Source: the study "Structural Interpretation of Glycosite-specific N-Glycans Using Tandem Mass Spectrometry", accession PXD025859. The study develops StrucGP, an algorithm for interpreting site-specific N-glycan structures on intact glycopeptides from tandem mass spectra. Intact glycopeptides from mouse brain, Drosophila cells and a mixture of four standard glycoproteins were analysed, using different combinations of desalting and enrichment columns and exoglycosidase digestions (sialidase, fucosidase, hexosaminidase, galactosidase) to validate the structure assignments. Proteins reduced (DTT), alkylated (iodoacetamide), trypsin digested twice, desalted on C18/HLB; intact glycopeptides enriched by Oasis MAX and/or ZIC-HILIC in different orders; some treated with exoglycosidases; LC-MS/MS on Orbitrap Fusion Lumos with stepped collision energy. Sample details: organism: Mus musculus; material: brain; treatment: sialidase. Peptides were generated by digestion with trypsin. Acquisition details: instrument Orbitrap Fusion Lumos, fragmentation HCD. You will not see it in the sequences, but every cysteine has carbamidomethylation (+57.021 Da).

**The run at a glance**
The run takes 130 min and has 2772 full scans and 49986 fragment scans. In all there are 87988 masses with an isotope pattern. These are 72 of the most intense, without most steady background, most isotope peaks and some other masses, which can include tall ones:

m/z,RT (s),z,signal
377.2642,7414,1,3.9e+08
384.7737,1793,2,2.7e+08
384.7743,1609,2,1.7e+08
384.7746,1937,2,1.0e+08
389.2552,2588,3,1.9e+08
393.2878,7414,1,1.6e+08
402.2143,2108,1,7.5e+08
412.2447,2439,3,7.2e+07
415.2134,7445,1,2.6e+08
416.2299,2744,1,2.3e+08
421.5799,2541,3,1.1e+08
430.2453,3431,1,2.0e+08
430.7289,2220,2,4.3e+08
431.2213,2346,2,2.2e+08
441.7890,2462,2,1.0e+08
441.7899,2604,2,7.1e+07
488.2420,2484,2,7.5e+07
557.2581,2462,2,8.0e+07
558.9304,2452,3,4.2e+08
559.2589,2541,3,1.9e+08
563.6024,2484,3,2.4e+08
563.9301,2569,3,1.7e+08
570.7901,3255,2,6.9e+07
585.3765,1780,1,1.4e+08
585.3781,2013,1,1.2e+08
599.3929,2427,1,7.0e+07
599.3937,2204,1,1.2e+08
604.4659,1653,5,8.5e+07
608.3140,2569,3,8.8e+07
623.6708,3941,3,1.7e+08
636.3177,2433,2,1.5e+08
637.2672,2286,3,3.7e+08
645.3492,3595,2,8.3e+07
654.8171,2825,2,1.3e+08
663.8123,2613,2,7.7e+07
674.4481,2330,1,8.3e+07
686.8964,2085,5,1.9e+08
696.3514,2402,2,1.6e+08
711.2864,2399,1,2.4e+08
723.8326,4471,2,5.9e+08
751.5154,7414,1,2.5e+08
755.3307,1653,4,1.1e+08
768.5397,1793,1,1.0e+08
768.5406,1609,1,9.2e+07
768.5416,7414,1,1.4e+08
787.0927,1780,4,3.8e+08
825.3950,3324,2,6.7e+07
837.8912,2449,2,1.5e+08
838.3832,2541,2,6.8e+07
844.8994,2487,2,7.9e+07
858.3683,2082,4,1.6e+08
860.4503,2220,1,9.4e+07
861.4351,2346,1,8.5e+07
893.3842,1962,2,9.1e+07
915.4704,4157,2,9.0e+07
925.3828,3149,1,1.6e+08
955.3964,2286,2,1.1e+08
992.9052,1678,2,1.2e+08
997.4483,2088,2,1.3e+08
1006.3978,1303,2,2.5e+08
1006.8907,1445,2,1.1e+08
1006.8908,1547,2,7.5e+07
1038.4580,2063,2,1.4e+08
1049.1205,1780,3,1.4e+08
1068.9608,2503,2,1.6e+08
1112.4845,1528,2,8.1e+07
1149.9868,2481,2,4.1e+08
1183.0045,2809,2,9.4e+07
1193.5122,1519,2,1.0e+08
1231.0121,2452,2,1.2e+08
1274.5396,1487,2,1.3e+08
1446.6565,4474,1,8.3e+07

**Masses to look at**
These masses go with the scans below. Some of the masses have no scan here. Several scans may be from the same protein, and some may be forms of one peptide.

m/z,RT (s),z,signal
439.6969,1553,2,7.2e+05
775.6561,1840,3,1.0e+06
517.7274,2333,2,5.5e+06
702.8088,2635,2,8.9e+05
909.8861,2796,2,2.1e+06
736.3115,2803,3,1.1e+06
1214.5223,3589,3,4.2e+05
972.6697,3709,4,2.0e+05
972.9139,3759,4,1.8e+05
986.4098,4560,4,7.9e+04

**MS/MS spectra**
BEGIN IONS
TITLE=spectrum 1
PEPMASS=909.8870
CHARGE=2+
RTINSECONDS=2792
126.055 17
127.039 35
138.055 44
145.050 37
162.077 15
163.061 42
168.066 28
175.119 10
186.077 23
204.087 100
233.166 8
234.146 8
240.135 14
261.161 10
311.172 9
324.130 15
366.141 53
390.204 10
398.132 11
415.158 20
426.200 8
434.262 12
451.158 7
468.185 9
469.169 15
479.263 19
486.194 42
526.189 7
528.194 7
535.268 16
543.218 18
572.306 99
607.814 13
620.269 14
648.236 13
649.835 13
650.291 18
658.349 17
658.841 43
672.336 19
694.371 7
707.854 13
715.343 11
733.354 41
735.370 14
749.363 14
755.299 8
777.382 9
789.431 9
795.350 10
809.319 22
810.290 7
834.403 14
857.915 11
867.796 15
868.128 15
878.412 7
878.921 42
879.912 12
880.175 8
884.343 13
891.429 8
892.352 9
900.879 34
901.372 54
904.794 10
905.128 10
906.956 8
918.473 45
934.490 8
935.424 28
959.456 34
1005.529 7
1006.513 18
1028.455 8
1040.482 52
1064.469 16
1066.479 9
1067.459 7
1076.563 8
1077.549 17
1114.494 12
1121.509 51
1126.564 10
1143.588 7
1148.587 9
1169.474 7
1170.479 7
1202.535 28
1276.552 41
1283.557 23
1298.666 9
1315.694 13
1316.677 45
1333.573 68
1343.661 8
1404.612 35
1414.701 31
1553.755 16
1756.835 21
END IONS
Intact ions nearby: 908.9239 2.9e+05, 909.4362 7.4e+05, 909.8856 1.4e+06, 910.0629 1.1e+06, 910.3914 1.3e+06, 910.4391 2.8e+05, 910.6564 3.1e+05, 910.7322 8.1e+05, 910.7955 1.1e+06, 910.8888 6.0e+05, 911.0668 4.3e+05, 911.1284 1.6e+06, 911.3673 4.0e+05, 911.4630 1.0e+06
Call: GGDGQAGPDEGEVDSCLR
Confidence in the match: 99%
From: Actin-related protein 2/3 complex subunit 5 (Arpc5, Q9CPW4)
Fragment matches: 175.12 is y(1), 398.13 is b(5)-NH3, 415.16 is b(5), 468.19 is b(6)-H2O, 469.17 is b(6)-NH3, 486.19 is b(6), 526.19 is b(7)-NH3, 528.19 is int. PDEGE, 535.27 is y(4), 543.22 is b(7), 650.29 is y(5), 749.36 is y(6), 755.30 is b(9), 795.35 is y(15)^2, 878.41 is y(7), 884.34 is b(10), 900.88 is precursor-H2O^2, 901.37 is precursor-NH3^2, 935.42 is y(8), 1064.47 is y(9), 1169.47 is b(13), 1170.48 is b(13) M+1, 1276.55 is y(11), 1333.57 is y(12), 1404.61 is y(13)

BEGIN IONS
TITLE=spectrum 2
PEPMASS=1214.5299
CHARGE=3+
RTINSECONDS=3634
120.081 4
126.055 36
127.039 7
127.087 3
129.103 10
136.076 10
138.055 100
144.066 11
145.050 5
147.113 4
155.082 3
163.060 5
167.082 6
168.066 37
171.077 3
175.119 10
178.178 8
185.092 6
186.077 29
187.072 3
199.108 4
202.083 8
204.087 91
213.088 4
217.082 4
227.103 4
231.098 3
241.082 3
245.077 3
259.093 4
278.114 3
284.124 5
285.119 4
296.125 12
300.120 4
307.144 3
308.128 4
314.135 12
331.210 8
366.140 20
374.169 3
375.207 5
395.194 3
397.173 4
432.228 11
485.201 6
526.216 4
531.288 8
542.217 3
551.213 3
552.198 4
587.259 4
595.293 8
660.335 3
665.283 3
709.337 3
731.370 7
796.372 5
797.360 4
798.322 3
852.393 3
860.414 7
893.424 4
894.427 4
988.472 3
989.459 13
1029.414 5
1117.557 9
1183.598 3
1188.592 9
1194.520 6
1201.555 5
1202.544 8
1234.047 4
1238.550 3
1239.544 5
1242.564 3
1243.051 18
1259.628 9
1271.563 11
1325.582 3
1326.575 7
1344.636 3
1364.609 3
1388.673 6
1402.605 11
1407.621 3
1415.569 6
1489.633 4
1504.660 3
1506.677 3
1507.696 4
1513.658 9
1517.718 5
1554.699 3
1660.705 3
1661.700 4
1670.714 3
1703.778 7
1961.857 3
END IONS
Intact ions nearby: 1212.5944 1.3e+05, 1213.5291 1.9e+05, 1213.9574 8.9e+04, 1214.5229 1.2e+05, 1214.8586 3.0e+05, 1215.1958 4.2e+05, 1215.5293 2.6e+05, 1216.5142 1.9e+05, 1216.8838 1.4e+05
Call: NSTPSEPDSGQGPPAEEEEGEEEAAKEEAEAQ[+0.9840]GVR
Confidence in the match: 98%
From: Hepatoma-derived growth factor (Hdgf, P51859)
Fragment matches: 175.12 is y(1), 202.08 is b(2), 285.12 is b(3)-H2O, 296.13 is int. PSE-H2O, 300.12 is int. PDS, 314.14 is int. PSE, 331.21 is y(3), 395.19 is int. PPAE, 485.20 is int. PDSGQ, 526.22 is int. PSEPD, 531.29 is y(5), 660.34 is y(6), 731.37 is y(7), 852.39 is y(16)^2, 860.41 is y(8), 989.46 is y(9), 1117.56 is y(10), 1188.59 is y(11), 1194.52 is y(22)^2, 1234.05 is y(23)-H2O^2, 1243.05 is y(23)^2, 1259.63 is y(12), 1271.56 is y(24)^2, 1326.58 is y(25)-H2O^2, 1388.67 is y(13), 1407.62 is y(27)^2, 1504.66 is y(29)-H2O^2, 1513.66 is y(29)^2, 1517.72 is y(14), 1661.70 is y(32)-NH3^2, 1703.78 is y(16), 1961.86 is y(18)

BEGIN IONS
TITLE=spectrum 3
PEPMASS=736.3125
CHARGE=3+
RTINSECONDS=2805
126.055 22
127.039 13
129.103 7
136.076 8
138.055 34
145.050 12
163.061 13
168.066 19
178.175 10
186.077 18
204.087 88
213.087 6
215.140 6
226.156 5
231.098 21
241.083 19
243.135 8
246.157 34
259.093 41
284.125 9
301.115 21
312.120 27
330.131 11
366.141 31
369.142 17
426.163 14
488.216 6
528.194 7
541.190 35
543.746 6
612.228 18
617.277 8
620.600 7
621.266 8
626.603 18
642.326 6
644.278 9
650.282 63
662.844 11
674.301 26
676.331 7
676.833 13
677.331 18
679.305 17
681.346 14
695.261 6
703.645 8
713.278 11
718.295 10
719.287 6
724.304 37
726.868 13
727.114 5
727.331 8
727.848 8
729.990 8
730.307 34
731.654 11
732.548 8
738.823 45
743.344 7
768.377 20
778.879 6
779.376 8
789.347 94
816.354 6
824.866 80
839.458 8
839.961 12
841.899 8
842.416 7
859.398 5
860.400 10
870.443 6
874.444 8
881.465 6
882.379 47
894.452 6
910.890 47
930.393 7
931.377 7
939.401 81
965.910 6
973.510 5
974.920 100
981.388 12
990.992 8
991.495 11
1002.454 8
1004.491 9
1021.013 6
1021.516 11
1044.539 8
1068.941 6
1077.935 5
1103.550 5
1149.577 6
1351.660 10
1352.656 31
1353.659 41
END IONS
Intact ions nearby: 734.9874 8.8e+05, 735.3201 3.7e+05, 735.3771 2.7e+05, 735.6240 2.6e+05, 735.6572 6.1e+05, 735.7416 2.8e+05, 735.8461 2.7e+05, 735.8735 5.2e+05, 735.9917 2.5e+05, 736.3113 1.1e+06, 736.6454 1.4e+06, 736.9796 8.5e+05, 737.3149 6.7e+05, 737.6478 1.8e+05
Call: EQ[+0.9840]AGGDATENFEDVGHSTDAR
Confidence in the match: 95%
From: Cytochrome b5 (Cyb5a, P56395)
Fragment matches: 231.10 is a(2), 241.08 is b(2)-H2O, 246.16 is y(2), 259.09 is b(2), 301.12 is int. AGGD, 312.12 is b(3)-H2O, 330.13 is b(3), 369.14 is b(4)-H2O, 426.16 is b(5)-H2O, 541.19 is b(6)-H2O, 543.75 is y(10)^2, 612.23 is b(7)-H2O, 617.28 is y(11)^2, 626.60 is y(18)^3, 650.28 is y(19)^3, 674.30 is y(12)^2, 713.28 is b(8)-H2O, 730.31 is precursor-H2O^3, 738.82 is y(13)^2, 743.34 is y(7), 789.35 is y(14)^2, 816.35 is y(15)-NH3^2, 824.87 is y(15)^2, 842.42 is y(8), 882.38 is y(16)^2, 910.89 is y(17)^2, 930.39 is y(18)-H2O^2, 939.40 is y(18)^2, 965.91 is y(19)-H2O^2, 974.92 is y(19)^2, 981.39 is b(19)^2

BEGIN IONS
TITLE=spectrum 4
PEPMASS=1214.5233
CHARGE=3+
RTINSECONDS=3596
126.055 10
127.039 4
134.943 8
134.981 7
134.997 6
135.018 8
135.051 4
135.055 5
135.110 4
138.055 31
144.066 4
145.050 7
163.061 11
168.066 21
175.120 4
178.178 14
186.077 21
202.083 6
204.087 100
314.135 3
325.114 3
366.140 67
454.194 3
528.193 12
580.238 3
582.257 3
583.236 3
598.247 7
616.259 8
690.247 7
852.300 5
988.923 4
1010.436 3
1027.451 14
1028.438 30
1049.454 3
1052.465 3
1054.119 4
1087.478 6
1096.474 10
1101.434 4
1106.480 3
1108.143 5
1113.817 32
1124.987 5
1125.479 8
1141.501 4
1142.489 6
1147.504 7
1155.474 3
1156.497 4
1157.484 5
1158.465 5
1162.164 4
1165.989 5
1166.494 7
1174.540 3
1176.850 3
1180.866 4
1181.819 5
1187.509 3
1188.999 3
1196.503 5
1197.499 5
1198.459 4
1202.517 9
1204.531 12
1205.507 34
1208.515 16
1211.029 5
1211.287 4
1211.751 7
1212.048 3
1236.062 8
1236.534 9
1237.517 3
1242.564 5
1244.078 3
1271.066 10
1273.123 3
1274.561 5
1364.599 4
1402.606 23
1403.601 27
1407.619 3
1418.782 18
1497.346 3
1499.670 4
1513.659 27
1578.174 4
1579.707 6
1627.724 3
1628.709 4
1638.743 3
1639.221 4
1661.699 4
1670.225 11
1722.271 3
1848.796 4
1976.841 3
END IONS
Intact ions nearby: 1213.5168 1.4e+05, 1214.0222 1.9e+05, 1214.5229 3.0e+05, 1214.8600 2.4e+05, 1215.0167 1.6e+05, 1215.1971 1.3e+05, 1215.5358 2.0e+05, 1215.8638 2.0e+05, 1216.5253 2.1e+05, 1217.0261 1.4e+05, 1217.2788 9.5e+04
The same precursor as scan 2. A modification may sit on another residue here, which would move the fragments between the two sites. Recurring here: that scan's b(2), y(1), y(27)^2 and y(29)^2.
Call: NSTPSEPDSGQ[+0.9840]GPPAEEEEGEEEAAKEEAEAQGVR
Confidence in the match: 55%
Could also be: something unlisted (confidence 45%)
From: Hepatoma-derived growth factor (Hdgf, P51859), if the peptide is right
Fragment matches: 175.12 is y(1), 202.08 is b(2), 598.25 is b(6)-H2O, 616.26 is b(6), 1101.43 is b(11), 1113.82 is y(32)^3, 1147.50 is y(33)^3, 1158.47 is b(12), 1208.52 is precursor-H2O^3, 1237.52 is b(13)-H2O, 1242.56 is y(23)^2, 1271.07 is y(24)^2, 1407.62 is y(27)^2, 1513.66 is y(29)^2, 1578.17 is y(30)^2, 1661.70 is y(32)-NH3^2, 1670.23 is y(32)^2

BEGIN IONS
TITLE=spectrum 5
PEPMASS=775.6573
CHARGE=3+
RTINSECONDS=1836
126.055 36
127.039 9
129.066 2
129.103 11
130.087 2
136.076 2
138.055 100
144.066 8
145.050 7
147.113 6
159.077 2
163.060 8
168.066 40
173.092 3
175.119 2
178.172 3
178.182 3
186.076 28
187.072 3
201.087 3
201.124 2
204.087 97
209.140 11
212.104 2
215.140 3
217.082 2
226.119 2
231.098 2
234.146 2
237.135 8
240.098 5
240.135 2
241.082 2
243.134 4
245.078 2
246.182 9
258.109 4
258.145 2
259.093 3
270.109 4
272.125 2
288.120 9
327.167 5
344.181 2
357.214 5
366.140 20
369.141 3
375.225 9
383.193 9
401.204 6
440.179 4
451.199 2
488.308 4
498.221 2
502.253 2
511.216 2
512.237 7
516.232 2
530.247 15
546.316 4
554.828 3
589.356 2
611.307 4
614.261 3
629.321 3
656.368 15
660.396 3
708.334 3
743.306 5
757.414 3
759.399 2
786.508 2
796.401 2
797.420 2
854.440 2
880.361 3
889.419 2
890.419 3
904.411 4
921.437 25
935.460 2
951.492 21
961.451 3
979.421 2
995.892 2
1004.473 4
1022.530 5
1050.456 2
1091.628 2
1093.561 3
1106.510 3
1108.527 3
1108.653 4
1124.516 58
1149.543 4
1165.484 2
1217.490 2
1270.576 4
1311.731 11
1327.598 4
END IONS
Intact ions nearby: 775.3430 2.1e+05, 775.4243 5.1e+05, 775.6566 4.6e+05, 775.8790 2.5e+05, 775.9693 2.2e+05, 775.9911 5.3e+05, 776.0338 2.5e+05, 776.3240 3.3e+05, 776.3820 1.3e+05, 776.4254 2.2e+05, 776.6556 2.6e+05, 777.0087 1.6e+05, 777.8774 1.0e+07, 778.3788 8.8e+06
Call: EEEEAEEEEAAKSDAAEEGGSK selected as M+1
Confidence in the match: 45%
Could also be: something unlisted (confidence 55%)
From: Neurofilament medium polypeptide (NEFM, P16053, Gallus gallus), if the peptide is right
Fragment matches: 129.10 is y(1)-H2O, 130.09 is y(1)-NH3, 147.11 is y(1), 231.10 is a(2), 234.15 is y(2), 241.08 is b(2)-H2O, 259.09 is b(2), 1149.54 is y(12)

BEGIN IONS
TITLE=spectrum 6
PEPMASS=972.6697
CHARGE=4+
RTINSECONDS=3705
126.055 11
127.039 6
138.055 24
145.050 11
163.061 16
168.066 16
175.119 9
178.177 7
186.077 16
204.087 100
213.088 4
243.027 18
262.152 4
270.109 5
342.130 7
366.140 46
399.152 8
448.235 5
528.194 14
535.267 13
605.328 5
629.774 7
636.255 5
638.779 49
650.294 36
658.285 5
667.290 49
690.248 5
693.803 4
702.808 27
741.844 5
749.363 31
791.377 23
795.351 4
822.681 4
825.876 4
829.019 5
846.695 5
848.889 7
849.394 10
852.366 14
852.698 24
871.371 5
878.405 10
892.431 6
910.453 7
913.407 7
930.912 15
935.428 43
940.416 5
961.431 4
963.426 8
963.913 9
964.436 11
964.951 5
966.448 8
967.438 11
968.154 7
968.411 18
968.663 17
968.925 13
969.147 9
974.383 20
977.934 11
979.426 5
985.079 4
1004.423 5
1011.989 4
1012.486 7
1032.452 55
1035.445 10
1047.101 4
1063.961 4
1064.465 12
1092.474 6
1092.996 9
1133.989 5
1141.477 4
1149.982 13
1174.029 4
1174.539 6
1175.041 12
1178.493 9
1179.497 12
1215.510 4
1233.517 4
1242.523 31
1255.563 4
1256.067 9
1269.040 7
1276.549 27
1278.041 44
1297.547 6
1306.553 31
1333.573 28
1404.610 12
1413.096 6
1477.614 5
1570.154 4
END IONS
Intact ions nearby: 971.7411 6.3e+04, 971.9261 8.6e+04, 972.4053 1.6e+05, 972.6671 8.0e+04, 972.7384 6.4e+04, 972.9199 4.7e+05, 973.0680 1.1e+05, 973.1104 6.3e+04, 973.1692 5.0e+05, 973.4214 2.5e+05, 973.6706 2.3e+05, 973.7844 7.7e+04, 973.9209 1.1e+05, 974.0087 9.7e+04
Relative to scan 1, the neutral mass is about 2068.89 Da heavier. Recurring here: that scan's y(6), y(7), y(8), y(9), y(11), y(12), y(13) and y(15)^2.
Call: KVDVDEYDENKFVDEEDGGDGQAGPDEGEVDSCLR
Confidence in the match: 99%
From: Actin-related protein 2/3 complex subunit 5 (Arpc5, Q9CPW4)
Fragment matches: 175.12 is y(1), 213.09 is int. PD, 270.11 is int. GPD, 342.13 is int. PDE, 399.15 is int. GPDE, 448.24 is y(3), 528.19 is int. PDEGE, 535.27 is y(4), 629.77 is y(11)-H2O^2, 638.78 is y(11)^2, 650.29 is y(5), 658.29 is y(12)-H2O^2, 667.29 is y(12)^2, 693.80 is y(13)-H2O^2, 702.81 is y(13)^2, 741.84 is b(12)^2, 749.36 is y(6), 791.38 is b(13)^2, 795.35 is y(15)^2, 848.89 is b(14)^2, 849.39 is b(7), 852.37 is b(23)^3, 852.70 is b(23)^3 M+1, 871.37 is b(24)^3, 878.41 is y(7), 913.41 is b(15)^2, 935.43 is y(8), 964.44 is b(8), 968.41 is precursor-NH3^4, 968.66 is precursor-NH3^4 M+1, 968.93 is b(16)-H2O^2, 977.93 is b(16)^2, 985.08 is b(27)^3, 1035.45 is b(17)^2, 1047.10 is b(29)^3, 1063.96 is b(18)^2, 1064.47 is y(9), 1092.47 is b(19)^2, 1141.48 is b(20)-NH3^2, 1149.98 is b(20)^2, 1178.49 is b(21)^2, 1179.50 is y(10), 1233.52 is b(22)-H2O^2, 1242.52 is b(22)^2, 1269.04 is b(23)-H2O^2, 1276.55 is y(11), 1278.04 is b(23)^2, 1297.55 is b(24)-H2O^2, 1306.55 is b(24)^2, 1333.57 is y(12), 1404.61 is y(13), 1570.15 is b(29)^2

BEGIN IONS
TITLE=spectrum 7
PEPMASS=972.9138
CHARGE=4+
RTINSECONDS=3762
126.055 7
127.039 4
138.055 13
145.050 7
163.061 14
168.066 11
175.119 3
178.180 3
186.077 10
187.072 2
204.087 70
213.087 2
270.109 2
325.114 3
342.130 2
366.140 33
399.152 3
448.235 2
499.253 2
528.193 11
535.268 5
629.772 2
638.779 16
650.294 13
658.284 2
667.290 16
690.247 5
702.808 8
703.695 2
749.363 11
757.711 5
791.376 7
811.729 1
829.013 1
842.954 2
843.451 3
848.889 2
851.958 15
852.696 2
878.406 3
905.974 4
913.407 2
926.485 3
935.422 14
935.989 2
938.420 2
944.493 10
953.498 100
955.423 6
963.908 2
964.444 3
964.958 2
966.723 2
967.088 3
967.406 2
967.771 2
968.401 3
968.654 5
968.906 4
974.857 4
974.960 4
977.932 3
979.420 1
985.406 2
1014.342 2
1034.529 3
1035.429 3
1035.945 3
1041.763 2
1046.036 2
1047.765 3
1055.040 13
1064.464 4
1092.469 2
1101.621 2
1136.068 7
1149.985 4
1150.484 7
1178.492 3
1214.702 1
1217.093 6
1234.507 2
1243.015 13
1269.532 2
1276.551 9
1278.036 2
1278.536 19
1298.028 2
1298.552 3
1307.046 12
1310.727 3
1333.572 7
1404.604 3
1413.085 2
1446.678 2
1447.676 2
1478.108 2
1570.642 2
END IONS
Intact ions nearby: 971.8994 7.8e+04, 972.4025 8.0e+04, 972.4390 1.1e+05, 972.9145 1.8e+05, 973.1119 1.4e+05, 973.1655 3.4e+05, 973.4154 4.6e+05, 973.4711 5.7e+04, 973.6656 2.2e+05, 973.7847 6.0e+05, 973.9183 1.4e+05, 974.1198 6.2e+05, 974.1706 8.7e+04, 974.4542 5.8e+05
Compared with scan 6, this peptide measures about 0.98 Da heavier. Shared peaks include scan 6's y(8), y(9), y(11), y(11)^2, y(12), y(12)^2, y(13) and y(13)^2. Shifted by that mass, divided by the ion's charge: scan 6's b(22)^2 to 1243.02, b(23)^2 to 1278.54, b(23)^3 to 852.70, b(24)^2 to 1307.05, b(27)^3 to 985.41.
Call: KVDVDEYDENKFVDEEDGGDGQ[+0.9840]AGPDEGEVDSCLR
Confidence in the match: 98%
From: Actin-related protein 2/3 complex subunit 5 (Arpc5, Q9CPW4)
Fragment matches: 175.12 is y(1), 270.11 is int. GPD, 342.13 is int. PDE, 399.15 is int. GPDE, 448.24 is y(3), 528.19 is int. PDEGE, 535.27 is y(4), 629.77 is y(11)-H2O^2, 638.78 is y(11)^2, 650.29 is y(5), 658.28 is y(12)-H2O^2, 667.29 is y(12)^2, 702.81 is y(13)^2, 749.36 is y(6), 791.38 is b(13)^2, 829.01 is b(22)^3, 848.89 is b(14)^2, 852.70 is b(23)^3, 878.41 is y(7), 913.41 is b(15)^2, 935.42 is y(8), 968.40 is precursor-H2O^4, 968.65 is precursor-NH3^4, 968.91 is precursor-NH3^4 M+1, 977.93 is b(16)^2, 985.41 is b(27)^3, 1064.46 is y(9), 1092.47 is b(19)^2, 1149.99 is b(20)^2, 1150.48 is b(20)^2 M+1, 1178.49 is b(21)^2, 1234.51 is b(22)-NH3^2, 1243.02 is b(22)^2, 1269.53 is b(23)-H2O^2, 1276.55 is y(11), 1278.54 is b(23)^2, 1298.03 is b(24)-H2O^2, 1307.05 is b(24)^2, 1333.57 is y(12), 1404.60 is y(13), 1413.09 is b(26)^2, 1570.64 is b(29)^2

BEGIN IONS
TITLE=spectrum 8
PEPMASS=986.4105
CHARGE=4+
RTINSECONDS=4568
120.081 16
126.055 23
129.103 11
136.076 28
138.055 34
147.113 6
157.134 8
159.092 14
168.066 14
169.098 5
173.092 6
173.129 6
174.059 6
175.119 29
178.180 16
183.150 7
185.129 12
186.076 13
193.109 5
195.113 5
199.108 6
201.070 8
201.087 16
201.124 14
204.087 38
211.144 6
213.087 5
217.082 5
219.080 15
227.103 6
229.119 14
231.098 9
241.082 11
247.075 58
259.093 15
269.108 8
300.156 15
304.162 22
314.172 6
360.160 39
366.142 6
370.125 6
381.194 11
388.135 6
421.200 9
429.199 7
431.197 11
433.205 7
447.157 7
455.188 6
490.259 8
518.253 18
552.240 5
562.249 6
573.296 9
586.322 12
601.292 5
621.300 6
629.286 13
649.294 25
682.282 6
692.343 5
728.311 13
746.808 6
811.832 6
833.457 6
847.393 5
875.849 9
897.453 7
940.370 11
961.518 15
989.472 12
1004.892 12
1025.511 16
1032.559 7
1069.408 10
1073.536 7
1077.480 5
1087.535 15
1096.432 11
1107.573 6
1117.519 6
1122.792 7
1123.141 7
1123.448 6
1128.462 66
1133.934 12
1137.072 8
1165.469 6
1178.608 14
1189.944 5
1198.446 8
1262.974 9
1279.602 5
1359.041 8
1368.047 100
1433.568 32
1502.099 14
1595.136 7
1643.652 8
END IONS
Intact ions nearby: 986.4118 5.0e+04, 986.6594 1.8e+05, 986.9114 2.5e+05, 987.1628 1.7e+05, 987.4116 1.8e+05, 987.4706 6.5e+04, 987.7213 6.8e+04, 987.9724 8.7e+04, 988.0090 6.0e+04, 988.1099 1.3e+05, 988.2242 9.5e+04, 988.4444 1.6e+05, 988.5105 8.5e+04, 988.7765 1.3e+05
Call: MDLAEPPWHMPLQ[+0.9840]EEEEEEEEEEEEREEEER
Confidence in the match: 98%
From: Podocalyxin-like protein 2 (Podxl2, Q8CAE9)
Fragment matches: 157.13 is int. LA-CO, 159.09 is imm. W, 173.09 is int. AE-CO, 175.12 is y(1), 183.15 is int. PL-CO, 185.13 is int. LA, 195.11 is int. PP, 199.11 is int. EP-CO, 201.09 is int. AE, 201.12 is int. DL-CO, 211.14 is int. PL, 219.08 is a(2), 227.10 is int. EP, 229.12 is int. DL, 231.10 is int. Q[+0.9840]E-CO, 241.08 is int. Q[+0.9840]E-H2O, 247.08 is b(2), 259.09 is int. Q[+0.9840]E, 269.11 is int. HM, 300.16 is int. DLA, 304.16 is y(2), 314.17 is int. LAE, 360.16 is b(3), 370.13 is int. Q[+0.9840]EE-H2O, 381.19 is int. PPW, 388.14 is int. Q[+0.9840]EE, 421.20 is int. PWH, 429.20 is int. DLAE, 431.20 is b(4), 433.21 is y(3), 455.19 is y(10)^3, 518.25 is int. PPWH, 552.24 is int. PWHM, 562.25 is y(4), 649.29 is int. PPWHM, 682.28 is y(10)^2, 746.81 is y(11)^2, 847.39 is y(6), 875.85 is y(13)^2, 940.37 is y(14)^2, 1004.89 is y(15)^2, 1069.41 is y(16)^2, 1077.48 is b(9), 1128.46 is y(26)^3, 1133.93 is y(17)^2, 1189.94 is y(18)-NH3^2, 1198.45 is y(18)^2, 1262.97 is y(19)^2, 1359.04 is y(21)-H2O^2, 1368.05 is y(21)^2, 1433.57 is y(22)^2, 1502.10 is y(23)^2, 1595.14 is y(24)^2, 1643.65 is y(25)^2

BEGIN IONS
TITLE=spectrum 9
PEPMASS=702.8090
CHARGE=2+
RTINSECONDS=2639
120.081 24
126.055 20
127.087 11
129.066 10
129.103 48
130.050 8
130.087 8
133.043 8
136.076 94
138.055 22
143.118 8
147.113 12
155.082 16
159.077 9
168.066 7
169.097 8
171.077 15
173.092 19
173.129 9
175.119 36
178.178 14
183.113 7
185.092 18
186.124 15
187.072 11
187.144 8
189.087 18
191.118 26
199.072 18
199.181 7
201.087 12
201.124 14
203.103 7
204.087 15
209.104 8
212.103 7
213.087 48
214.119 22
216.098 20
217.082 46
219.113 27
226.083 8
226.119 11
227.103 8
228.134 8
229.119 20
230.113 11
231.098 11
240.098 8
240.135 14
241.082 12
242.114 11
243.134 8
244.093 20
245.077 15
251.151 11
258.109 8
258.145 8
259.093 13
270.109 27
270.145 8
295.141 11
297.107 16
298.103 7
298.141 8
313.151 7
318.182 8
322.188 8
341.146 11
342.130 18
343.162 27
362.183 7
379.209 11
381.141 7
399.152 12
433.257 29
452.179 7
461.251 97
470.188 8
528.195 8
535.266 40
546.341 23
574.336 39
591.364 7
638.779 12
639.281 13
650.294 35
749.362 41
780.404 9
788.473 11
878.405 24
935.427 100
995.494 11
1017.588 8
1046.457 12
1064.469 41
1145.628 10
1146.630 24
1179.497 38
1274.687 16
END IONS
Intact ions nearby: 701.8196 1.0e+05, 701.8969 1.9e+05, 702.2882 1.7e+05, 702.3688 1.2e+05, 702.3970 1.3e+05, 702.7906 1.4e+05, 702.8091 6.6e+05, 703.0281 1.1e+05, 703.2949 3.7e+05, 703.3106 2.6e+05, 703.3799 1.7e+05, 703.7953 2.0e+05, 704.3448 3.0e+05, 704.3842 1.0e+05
Against scan 1, the neutral mass is about 414.16 Da lighter. The peaks in common include scan 1's y(1), y(4), y(5), y(6), y(7), y(8) and y(9). Moved by the same mass: scan 1's b(7) to 129.07 (b(2) here), b(9) to 341.15 (b(4) here), b(10) to 470.19 (b(5) here).
Call: AGPDEGEVDSCLR
Confidence in the match: 99%
From: Actin-related protein 2/3 complex subunit 5 (Arpc5, Q9CPW4)
Fragment matches: 129.07 is b(2), 133.04 is imm. C(cam), 175.12 is y(1), 226.12 is b(3), 270.11 is int. GPD, 313.15 is a(4), 341.15 is b(4), 342.13 is int. PDE, 399.15 is int. GPDE, 452.18 is b(5)-H2O, 470.19 is b(5), 528.20 is int. PDEGE, 535.27 is y(4), 638.78 is y(11)^2, 639.28 is y(11)^2 M+1, 650.29 is y(5), 749.36 is y(6), 878.41 is y(7), 935.43 is y(8), 1046.46 is y(9)-H2O, 1064.47 is y(9), 1179.50 is y(10)

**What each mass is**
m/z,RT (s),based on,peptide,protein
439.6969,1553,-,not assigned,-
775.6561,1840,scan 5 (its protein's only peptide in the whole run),EEEEAEEEEAAKSDAAEEGGSK selected as M+1 (only a guess),"NEFM, if the peptide is right (rests on one peptide)"
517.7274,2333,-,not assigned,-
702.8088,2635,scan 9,AGPDEGEVDSCLR,Arpc5
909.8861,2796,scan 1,GGDGQAGPDEGEVDSCLR,Arpc5
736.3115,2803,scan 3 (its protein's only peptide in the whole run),EQ[+0.9840]AGGDATENFEDVGHSTDAR,Cyb5a (rests on one peptide)
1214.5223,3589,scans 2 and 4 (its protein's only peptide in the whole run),NSTPSEPDSGQGPPAEEEEGEEEAAKEEAEAQ[+0.9840]GVR,Hdgf (rests on one peptide)
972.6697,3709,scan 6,KVDVDEYDENKFVDEEDGGDGQAGPDEGEVDSCLR,Arpc5
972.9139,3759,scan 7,KVDVDEYDENKFVDEEDGGDGQ[+0.9840]AGPDEGEVDSCLR,Arpc5
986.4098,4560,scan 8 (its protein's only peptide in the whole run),MDLAEPPWHMPLQ[+0.9840]EEEEEEEEEEEEREEEER,Podxl2 (rests on one peptide)

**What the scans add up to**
- Scans 1, 6, 7 and 9: 3 peptides of Actin-related protein 2/3 complex subunit 5 (Arpc5, Q9CPW4). These scans cover residues 13-47 of its 151 residues.